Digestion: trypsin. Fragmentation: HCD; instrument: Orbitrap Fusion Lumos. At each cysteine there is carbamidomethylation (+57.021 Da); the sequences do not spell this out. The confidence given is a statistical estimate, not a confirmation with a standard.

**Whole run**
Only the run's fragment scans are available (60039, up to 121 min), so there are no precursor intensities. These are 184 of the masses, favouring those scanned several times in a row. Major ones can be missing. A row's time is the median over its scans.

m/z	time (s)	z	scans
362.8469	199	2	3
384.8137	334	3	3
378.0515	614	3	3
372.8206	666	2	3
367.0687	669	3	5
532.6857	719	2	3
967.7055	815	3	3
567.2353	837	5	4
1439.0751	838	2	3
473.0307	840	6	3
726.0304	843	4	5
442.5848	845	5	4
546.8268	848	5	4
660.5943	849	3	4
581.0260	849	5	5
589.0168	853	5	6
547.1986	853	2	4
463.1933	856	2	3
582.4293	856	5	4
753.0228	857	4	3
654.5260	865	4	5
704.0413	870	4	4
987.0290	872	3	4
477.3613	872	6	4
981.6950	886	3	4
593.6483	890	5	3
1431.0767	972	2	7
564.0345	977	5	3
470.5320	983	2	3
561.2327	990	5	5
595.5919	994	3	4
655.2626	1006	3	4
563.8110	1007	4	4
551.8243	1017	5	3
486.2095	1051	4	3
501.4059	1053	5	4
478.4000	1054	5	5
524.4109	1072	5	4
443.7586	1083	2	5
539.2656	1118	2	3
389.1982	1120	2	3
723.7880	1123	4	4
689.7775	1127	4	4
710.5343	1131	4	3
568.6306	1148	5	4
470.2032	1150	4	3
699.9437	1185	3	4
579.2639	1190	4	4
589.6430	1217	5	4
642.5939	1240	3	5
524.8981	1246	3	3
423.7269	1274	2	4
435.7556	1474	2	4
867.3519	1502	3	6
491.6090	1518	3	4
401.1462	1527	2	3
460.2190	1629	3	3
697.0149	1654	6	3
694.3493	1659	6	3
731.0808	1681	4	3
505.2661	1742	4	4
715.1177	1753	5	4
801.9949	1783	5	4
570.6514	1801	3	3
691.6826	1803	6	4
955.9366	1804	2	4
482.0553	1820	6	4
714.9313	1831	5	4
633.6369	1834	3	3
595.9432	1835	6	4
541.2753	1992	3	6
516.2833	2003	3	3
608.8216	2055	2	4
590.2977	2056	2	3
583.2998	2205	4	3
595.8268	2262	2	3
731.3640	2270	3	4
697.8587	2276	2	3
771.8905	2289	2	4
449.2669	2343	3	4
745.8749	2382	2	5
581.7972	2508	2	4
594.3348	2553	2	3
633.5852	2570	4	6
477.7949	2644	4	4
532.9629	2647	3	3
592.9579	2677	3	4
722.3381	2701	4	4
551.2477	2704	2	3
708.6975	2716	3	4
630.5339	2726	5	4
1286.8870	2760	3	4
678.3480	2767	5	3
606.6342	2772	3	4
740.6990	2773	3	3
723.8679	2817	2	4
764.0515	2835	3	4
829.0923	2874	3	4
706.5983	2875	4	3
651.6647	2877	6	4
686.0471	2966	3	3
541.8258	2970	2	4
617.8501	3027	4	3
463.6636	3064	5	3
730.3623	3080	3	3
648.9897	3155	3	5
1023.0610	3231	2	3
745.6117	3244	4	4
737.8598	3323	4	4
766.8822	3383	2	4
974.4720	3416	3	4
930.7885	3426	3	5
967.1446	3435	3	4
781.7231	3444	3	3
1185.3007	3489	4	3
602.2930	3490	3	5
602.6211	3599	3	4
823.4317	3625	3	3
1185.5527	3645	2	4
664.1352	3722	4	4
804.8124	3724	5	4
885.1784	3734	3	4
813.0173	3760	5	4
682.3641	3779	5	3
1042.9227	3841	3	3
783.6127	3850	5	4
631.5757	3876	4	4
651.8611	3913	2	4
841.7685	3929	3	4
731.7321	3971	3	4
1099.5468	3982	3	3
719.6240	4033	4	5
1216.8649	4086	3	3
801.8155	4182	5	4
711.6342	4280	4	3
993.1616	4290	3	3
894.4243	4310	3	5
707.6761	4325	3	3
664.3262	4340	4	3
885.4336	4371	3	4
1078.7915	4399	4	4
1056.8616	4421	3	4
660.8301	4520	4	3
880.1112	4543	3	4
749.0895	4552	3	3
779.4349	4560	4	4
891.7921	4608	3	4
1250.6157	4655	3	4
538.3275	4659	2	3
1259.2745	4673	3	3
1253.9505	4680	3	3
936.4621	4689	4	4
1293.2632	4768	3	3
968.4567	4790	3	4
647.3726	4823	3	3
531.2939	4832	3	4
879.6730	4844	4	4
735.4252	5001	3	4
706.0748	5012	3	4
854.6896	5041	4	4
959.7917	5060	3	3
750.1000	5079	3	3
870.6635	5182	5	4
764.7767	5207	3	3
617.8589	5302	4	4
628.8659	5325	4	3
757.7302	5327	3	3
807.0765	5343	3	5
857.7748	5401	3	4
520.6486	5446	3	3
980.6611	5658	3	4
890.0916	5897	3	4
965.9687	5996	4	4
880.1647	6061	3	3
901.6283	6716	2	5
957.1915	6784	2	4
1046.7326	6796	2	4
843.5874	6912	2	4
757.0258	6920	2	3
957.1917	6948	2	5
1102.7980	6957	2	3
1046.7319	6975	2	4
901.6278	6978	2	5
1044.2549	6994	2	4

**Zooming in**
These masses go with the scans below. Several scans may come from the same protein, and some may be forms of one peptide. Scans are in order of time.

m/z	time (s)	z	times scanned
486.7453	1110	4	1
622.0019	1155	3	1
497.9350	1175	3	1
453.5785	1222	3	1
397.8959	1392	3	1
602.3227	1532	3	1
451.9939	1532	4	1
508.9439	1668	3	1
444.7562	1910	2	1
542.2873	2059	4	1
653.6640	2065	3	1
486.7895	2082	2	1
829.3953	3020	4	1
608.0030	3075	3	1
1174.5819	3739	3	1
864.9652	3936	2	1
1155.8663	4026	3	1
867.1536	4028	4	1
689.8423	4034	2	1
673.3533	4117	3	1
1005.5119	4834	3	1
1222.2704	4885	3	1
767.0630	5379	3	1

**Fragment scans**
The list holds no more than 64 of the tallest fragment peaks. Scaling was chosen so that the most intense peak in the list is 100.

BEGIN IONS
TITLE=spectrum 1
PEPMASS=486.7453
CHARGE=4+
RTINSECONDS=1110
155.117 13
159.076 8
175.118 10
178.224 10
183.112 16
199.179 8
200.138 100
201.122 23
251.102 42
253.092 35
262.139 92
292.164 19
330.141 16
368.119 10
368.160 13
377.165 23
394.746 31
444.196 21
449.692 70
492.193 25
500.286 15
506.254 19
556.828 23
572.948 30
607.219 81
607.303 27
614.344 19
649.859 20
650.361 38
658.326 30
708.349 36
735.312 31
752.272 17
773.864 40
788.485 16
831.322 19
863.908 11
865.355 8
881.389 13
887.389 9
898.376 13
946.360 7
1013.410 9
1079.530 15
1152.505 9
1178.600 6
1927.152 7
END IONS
Peptide call: NIGICAHVDAGKTTTTER
Est. probability: 99%
Marked peaks: y1 = 175.12 | a2 = 200.14 | y4 = 506.25 | y16+++ = 572.95 | y5 = 607.30 | y12++ = 658.33 | y6 = 708.35 | y14++ = 773.86 | y10 = 1079.53 | y11 = 1178.60

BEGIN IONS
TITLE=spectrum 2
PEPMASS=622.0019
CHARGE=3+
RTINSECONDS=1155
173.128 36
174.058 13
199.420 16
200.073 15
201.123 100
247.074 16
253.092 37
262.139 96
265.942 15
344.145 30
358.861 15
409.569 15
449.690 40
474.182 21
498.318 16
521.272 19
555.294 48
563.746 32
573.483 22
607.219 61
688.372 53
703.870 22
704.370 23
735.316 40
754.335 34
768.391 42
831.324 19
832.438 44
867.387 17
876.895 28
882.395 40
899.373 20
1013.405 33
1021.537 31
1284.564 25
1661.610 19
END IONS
Peptide call: SLKEGQTVSFVAERGQK
Est. probability: 90%
Marked peaks: a2 = 173.13 | b2 = 201.12 | y15+++ = 555.29 | y6 = 688.37 | y13++ = 703.87 | y13++ isotope = 704.37 | y14++ = 768.39 | y15++ = 832.44 | y9 = 1021.54

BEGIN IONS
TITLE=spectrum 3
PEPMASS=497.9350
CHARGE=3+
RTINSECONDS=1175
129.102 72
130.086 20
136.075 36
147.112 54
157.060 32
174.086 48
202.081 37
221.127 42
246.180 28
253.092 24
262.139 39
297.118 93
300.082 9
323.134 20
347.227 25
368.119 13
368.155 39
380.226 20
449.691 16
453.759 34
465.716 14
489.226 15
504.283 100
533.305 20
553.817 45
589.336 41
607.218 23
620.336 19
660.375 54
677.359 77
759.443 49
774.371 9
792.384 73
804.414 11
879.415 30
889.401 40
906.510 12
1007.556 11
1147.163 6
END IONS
Peptide call: EGQAVTFVATRGQK
Est. probability: 99%
Marked peaks: y1-H2O = 129.10 | y1-NH3 = 130.09 | y1 = 147.11 | b3-H2O = 297.12 | b4-H2O = 368.16 | y7++ = 380.23 | y8++ = 453.76 | y9++ = 504.28 | y10++ = 553.82 | y5 = 589.34 | y6 = 660.38 | y7 = 759.44 | y8 = 906.51 | y9 = 1007.56
Probably mixed in: NSDGSWTVK, 2+, precursor 497.24. Ions: b2 = 202.08 | y2 = 246.18 | y3 = 347.23 | y4 = 533.31 | y5 = 620.34 | y6 = 677.36 | y7 = 792.38 | y8 = 879.42

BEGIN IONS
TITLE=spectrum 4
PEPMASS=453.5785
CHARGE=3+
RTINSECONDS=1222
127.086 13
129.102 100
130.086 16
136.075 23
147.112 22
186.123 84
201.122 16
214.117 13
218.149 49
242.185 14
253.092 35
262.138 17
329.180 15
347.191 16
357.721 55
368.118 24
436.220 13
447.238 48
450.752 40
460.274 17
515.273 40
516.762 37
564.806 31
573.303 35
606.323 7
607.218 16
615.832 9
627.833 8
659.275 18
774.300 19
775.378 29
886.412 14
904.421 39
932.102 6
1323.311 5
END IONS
Peptide call: NVLKEGEEIEAK
Est. probability: 99%
Marked peaks: y1-H2O = 129.10 | y1-NH3 = 130.09 | y1 = 147.11 | a2 = 186.12 | y2-NH3 = 201.12 | b2 = 214.12 | y2 = 218.15 | internal LK = 242.19 | y3-H2O = 329.18 | y3 = 347.19 | y4 = 460.27 | y9++ = 516.76 | y10++ = 573.30 | y7 = 775.38 | y8-H2O = 886.41 | y8 = 904.42

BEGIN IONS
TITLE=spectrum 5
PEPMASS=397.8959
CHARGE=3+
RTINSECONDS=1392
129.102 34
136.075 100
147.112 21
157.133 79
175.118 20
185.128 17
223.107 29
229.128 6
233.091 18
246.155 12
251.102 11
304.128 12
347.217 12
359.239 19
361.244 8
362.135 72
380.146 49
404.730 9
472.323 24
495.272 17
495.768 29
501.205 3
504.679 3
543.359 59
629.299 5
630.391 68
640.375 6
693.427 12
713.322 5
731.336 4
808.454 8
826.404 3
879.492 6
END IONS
Peptide call: AIQADGFKTLK
Est. probability: 99%
Marked peaks: y1-H2O = 129.10 | y1 = 147.11 | a2 = 157.13 | b2 = 185.13 | y6++ = 347.22 | y3 = 361.24 | y7++ = 404.73 | y9-H2O++ = 495.27 | y9-NH3++ = 495.77 | y6 = 693.43 | y7 = 808.45 | y8 = 879.49

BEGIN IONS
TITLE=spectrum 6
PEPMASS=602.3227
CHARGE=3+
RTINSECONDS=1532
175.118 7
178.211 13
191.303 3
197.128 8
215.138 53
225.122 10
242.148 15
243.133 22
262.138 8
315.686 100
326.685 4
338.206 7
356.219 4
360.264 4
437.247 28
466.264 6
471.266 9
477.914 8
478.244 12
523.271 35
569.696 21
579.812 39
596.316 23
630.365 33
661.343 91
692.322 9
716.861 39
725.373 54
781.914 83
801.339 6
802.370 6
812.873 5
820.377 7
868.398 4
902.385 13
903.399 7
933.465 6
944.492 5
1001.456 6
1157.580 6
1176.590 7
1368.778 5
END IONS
Peptide call: EIIQYIGDKDPTTRR
Est. probability: 99%
Marked peaks: y1 = 175.12 | a2 = 215.14 | b2-H2O = 225.12 | internal IQ = 242.15 | b2 = 243.13 | y5++ = 315.69 | b3-H2O = 338.21 | b3 = 356.22 | y7++ = 437.25 | b4-H2O = 466.26 | y9++ = 523.27 | y10++ = 579.81 | prec-H2O+++ = 596.32 | y5 = 630.37 | y11++ = 661.34 | y12-NH3++ = 716.86 | y12++ = 725.37 | y13++ = 781.91 | b10-H2O = 1157.58

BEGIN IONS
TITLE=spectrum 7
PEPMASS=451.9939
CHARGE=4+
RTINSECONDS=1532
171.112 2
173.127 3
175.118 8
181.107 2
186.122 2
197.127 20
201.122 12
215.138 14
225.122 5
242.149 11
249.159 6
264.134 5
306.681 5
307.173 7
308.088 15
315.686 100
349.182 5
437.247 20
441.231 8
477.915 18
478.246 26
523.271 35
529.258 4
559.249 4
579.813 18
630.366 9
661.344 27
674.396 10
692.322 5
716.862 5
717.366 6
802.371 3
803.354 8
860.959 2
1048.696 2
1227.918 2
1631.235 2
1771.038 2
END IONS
Same neutral mass as scan 6, at another charge and at about the same time. Shared peaks include scan 6's y1, y5, y5++, y7++, y9++, y10++ and y11++.
Peptide call: EIIQYIGDKDPTTRR
Est. probability: 90%
Marked peaks: internal IG = 171.11 | y1 = 175.12 | a2 = 215.14 | b2-H2O = 225.12 | internal IQ = 242.15 | y5-H2O++ = 306.68 | y5-NH3++ = 307.17 | y5++ = 315.69 | y9+++ = 349.18 | y7++ = 437.25 | y11+++ = 441.23 | y9++ = 523.27 | y10++ = 579.81 | y5 = 630.37 | y11++ = 661.34 | y12-NH3++ = 716.86 | y12-NH3++ isotope = 717.37

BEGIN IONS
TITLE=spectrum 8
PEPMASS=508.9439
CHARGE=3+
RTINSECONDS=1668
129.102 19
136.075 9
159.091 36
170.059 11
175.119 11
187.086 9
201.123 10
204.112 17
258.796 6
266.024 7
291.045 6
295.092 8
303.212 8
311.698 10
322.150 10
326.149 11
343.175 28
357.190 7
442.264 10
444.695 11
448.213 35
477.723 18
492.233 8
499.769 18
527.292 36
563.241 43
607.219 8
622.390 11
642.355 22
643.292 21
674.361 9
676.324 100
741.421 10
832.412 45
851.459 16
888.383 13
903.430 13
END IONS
Peptide call: RLQEFGGDISKFK
Est. probability: 90%
Marked peaks: y1-H2O = 129.10 | y5++ = 311.70 | b6-H2O++ = 357.19 | y9++ = 499.77 | b4 = 527.29 | y5 = 622.39 | b5 = 674.36 | y8 = 851.46 | b8 = 903.43

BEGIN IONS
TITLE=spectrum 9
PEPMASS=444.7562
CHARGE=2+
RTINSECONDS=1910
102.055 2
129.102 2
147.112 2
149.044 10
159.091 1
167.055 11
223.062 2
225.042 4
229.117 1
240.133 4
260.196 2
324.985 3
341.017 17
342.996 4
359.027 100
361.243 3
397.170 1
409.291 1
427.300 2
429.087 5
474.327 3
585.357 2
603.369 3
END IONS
Peptide call: EGVELTLK
Est. probability: 90%
Marked peaks: a1 = 102.06 | y1-H2O = 129.10 | y1 = 147.11 | y2 = 260.20 | y3 = 361.24 | b4-H2O = 397.17 | y4 = 474.33 | y5-H2O = 585.36 | y5 = 603.37

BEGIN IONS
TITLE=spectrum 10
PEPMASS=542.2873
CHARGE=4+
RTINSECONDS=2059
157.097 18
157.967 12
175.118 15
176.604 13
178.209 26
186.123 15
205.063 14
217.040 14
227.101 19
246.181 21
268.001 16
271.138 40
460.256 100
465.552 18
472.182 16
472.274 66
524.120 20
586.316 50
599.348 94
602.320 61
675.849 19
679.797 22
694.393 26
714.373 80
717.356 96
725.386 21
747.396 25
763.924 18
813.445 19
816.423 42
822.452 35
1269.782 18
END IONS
Peptide call: FKAEASLKEQAFVMNPEVK
Est. probability: 90%
Marked peaks: y2 = 246.18 | internal MNPE = 472.18 | y4 = 472.27 | y5 = 586.32 | b11++ = 602.32 | b12++ = 675.85 | y6 = 717.36 | b13++ = 725.39 | b7 = 747.40 | y7 = 816.42

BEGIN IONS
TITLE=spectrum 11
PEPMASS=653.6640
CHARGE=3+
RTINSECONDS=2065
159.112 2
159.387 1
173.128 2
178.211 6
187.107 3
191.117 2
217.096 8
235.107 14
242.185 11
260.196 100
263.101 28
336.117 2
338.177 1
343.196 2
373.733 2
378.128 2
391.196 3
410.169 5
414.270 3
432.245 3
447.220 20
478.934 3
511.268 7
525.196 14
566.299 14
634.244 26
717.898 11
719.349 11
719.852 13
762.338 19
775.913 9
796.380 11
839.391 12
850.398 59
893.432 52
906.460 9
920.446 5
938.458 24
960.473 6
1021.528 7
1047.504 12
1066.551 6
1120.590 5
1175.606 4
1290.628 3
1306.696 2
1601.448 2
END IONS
Peptide call: FDFDKSVVKPNSYGDIK
Est. probability: 99%
Marked peaks: internal SV-CO = 159.11 | internal SV = 187.11 | a2 = 235.11 | y2-H2O = 242.19 | y2 = 260.20 | b2 = 263.10 | internal YGD = 336.12 | internal DFD = 378.13 | internal FDK = 391.20 | b3 = 410.17 | internal KSVV = 414.27 | y4 = 432.25 | y8++ = 447.22 | y9++ = 511.27 | b4 = 525.20 | y15+++ = 566.30 | internal PNSYGD = 634.24 | y13++ = 717.90 | y7 = 796.38 | b7 = 839.39 | b15++ = 850.40 | y8 = 893.43 | y16++ = 906.46 | b8-H2O = 920.45 | b8 = 938.46 | y9 = 1021.53 | b9 = 1066.55 | y10 = 1120.59 | y12 = 1306.70

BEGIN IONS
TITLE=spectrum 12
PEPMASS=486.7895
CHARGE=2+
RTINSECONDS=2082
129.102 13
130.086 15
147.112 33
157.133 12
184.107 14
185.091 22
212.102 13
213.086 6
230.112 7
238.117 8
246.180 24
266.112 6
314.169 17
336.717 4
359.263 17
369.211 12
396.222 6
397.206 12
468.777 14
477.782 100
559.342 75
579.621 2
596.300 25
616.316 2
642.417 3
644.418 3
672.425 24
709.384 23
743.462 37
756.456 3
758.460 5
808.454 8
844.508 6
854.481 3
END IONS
Peptide call: VNSLAELVK
Est. probability: 85%
Marked peaks: y1-H2O = 129.10 | y1-NH3 = 130.09 | y1 = 147.11 | y2 = 246.18 | internal LAE = 314.17 | y6++ = 336.72 | y3 = 359.26 | b4-H2O = 396.22 | b4-NH3 = 397.21 | prec-H2O++ = 477.78 | y5 = 559.34 | b6-H2O = 596.30 | y6 = 672.43 | b7-H2O = 709.38 | b8-H2O = 808.45

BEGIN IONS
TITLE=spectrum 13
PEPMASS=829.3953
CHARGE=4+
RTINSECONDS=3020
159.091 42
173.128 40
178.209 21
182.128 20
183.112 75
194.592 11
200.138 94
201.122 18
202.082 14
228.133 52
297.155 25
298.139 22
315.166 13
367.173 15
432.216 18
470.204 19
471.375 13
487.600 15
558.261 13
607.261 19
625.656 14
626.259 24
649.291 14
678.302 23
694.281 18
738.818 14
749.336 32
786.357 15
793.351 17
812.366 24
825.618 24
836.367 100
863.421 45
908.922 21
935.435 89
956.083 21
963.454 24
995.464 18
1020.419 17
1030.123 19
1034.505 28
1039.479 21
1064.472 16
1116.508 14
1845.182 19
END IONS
Peptide call: no confident match

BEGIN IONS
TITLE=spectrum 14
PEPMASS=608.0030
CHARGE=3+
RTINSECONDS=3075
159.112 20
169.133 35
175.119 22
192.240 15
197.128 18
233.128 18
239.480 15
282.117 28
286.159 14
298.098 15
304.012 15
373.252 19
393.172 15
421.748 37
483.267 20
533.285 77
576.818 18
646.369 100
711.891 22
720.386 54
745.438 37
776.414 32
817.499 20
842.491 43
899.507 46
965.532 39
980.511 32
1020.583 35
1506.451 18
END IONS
Peptide call: IYKEEIFGPVLCVVR
Est. probability: 99%
Marked peaks: internal PV-CO = 169.13 | y1 = 175.12 | internal PV = 197.13 | y3 = 373.25 | y7++ = 421.75 | y4 = 533.29 | y5 = 646.37 | y6 = 745.44 | b6 = 776.41 | y7 = 842.49 | y8 = 899.51 | b8 = 980.51

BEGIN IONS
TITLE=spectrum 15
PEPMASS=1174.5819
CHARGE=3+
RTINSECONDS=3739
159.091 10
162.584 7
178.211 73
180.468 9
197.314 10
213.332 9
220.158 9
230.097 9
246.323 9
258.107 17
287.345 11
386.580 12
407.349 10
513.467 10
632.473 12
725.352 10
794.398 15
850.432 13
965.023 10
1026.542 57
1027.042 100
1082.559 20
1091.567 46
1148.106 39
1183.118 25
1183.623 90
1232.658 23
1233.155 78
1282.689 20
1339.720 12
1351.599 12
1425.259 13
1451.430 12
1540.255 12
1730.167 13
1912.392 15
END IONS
Peptide call: EQWDDGNNVVAIEPGVVIGYDRNTYTNTLLR
Est. probability: 60%
Marked peaks: W immonium = 159.09 | b2 = 258.11 | y14++ = 850.43 | y18++ = 1026.54 | y18++ isotope = 1027.04 | y19-NH3++ = 1082.56 | y21++ = 1183.12 | y22++ = 1232.66

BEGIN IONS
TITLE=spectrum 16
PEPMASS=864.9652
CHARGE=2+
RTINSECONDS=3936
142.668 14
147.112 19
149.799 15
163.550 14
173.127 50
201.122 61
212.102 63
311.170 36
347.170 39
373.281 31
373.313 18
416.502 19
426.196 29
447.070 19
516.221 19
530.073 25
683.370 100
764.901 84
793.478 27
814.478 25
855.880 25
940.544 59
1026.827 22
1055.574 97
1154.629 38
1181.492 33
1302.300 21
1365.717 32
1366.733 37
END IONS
Peptide call: SLYPNVDFYSGIILK
Est. probability: 99%
Marked peaks: y1 = 147.11 | a2 = 173.13 | b2 = 201.12 | internal PN = 212.10 | internal PNV = 311.17 | y3 = 373.28 | internal PNVD = 426.20 | y12++ = 683.37 | y13++ = 764.90 | y7 = 793.48 | y8 = 940.54 | y9 = 1055.57 | y10 = 1154.63

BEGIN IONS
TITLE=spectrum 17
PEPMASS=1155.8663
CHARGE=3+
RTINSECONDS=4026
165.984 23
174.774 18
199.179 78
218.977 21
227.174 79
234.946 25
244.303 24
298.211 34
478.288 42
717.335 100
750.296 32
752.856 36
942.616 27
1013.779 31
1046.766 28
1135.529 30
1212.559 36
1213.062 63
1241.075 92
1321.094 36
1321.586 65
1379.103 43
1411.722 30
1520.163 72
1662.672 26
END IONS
Peptide call: LIAEPWDCGPGGYQVGNFAPGWAEWNDRFR
Est. probability: 90%
Marked peaks: a2 = 199.18 | b2 = 227.17 | b3 = 298.21 | y3 = 478.29 | y11++ = 717.34 | y12++ = 752.86 | y19++ = 1135.53 | y21++ = 1212.56 | y21++ isotope = 1213.06 | y22++ = 1241.08 | y23++ = 1321.09 | y23++ isotope = 1321.59 | y26++ = 1520.16

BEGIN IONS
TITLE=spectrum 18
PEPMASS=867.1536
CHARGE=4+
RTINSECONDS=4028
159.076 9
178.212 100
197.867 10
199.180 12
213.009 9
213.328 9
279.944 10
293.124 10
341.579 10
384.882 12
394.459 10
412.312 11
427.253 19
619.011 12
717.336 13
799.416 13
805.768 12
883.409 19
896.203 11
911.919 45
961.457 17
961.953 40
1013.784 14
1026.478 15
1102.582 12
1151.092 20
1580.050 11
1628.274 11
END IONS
Peptide call: LIAEPWDCGPGGYQVGNFAPGWAEWNDRFR
Est. probability: 60%
Marked peaks: a2 = 199.18 | b4 = 427.25 | y11++ = 717.34 | y14++ = 883.41 | y15++ = 911.92 | y16++ = 961.46 | y26+++ = 1013.78

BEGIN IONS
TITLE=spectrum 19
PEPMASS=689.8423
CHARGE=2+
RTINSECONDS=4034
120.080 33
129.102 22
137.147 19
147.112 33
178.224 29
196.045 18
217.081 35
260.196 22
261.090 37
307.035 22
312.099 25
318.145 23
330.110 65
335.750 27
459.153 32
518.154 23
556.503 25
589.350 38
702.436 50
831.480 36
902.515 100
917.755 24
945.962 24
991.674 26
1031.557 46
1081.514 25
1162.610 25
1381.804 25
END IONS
Peptide call: ESMEAEIESLLK
Est. probability: 99%
Marked peaks: y1-H2O = 129.10 | y1 = 147.11 | b2 = 217.08 | y2 = 260.20 | internal ME = 261.09 | b3-H2O = 330.11 | b4-H2O = 459.15 | y5 = 589.35 | y6 = 702.44 | y7 = 831.48 | y8 = 902.52 | y9 = 1031.56 | y10 = 1162.61

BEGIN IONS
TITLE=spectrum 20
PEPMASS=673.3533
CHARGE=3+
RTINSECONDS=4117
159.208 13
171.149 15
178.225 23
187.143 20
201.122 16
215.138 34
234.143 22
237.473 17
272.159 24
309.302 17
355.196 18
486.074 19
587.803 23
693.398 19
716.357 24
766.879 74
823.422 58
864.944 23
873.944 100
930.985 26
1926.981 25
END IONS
Peptide call: SAITITDAAHDYLADLLSK
Est. probability: 90%
Marked peaks: internal IT-CO = 187.14 | internal LS = 201.12 | internal IT = 215.14 | y2 = 234.14 | b3 = 272.16 | b4-H2O = 355.20 | y10++ = 587.80 | y13++ = 716.36 | y14++ = 766.88 | y15++ = 823.42 | y16-H2O++ = 864.94 | y16++ = 873.94

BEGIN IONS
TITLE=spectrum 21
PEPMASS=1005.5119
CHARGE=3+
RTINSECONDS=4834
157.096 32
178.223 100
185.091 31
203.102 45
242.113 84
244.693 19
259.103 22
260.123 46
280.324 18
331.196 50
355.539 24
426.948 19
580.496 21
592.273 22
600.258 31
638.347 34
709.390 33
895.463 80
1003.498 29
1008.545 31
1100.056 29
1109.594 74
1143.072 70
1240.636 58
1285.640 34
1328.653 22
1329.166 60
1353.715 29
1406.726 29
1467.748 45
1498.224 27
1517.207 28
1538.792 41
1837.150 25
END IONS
Peptide call: TTGVSGNLSSVGSDTLANLMTLWAEAYKK
Est. probability: 99%
Marked peaks: internal GV = 157.10 | b2-H2O = 185.09 | b2 = 203.10 | b3-H2O = 242.11 | internal SGN = 259.10 | b3 = 260.12 | b7-NH3 = 600.26 | y5 = 638.35 | y6 = 709.39 | y7 = 895.46 | b11 = 1003.50 | y8 = 1008.55 | y9 = 1109.59 | y21++ = 1143.07 | y10 = 1240.64 | y25++ = 1328.65 | y25++ isotope = 1329.17 | y11 = 1353.72 | y12 = 1467.75 | y13 = 1538.79

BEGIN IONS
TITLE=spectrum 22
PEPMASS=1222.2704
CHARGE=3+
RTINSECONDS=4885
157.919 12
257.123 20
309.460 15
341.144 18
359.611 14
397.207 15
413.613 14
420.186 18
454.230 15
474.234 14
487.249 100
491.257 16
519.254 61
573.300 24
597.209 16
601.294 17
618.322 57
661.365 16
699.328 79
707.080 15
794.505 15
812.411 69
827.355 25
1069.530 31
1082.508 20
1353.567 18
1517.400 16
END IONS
Peptide call: AGQYVVPNAESGAEALAAVNMPENLVAWLPDPDGAK
Est. probability: 60%
Marked peaks: b3 = 257.12 | internal PEN = 341.14 | b4 = 420.19 | internal PENL = 454.23 | y5 = 487.25 | a5 = 491.26 | b5 = 519.25 | b6-NH3 = 601.29 | b6 = 618.32 | y7 = 699.33 | y8 = 812.41 | y10 = 1069.53

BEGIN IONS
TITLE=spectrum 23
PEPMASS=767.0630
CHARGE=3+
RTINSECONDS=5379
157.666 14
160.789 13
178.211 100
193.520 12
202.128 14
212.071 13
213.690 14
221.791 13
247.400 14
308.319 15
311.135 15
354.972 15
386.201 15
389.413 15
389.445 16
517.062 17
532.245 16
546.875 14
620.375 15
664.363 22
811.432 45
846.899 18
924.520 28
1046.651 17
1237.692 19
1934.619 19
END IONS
Peptide call: IMDGSFANQVLAQIFLFEQK
Est. probability: 60%
Marked peaks: y3-H2O = 386.20 | y5 = 664.36 | y6 = 811.43 | y7 = 924.52

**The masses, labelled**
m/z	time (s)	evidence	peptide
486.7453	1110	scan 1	NIGICAHVDAGKTTTTER
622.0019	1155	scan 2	SLKEGQTVSFVAERGQK
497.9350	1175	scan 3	EGQAVTFVATRGQK
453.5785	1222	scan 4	NVLKEGEEIEAK
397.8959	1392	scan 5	AIQADGFKTLK
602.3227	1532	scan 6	EIIQYIGDKDPTTRR
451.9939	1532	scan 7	EIIQYIGDKDPTTRR
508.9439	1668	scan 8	RLQEFGGDISKFK
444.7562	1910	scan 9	EGVELTLK
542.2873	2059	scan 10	FKAEASLKEQAFVMNPEVK
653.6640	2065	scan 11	FDFDKSVVKPNSYGDIK
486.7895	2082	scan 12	VNSLAELVK
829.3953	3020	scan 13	unknown
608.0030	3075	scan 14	IYKEEIFGPVLCVVR
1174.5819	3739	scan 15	EQWDDGNNVVAIEPGVVIGYDRNTYTNTLLR (uncertain)
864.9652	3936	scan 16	SLYPNVDFYSGIILK
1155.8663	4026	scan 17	LIAEPWDCGPGGYQVGNFAPGWAEWNDRFR
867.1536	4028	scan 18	LIAEPWDCGPGGYQVGNFAPGWAEWNDRFR (uncertain)
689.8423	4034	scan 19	ESMEAEIESLLK
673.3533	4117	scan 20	SAITITDAAHDYLADLLSK
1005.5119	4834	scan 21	TTGVSGNLSSVGSDTLANLMTLWAEAYKK
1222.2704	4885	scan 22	AGQYVVPNAESGAEALAAVNMPENLVAWLPDPDGAK (uncertain)
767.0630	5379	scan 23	IMDGSFANQVLAQIFLFEQK (uncertain)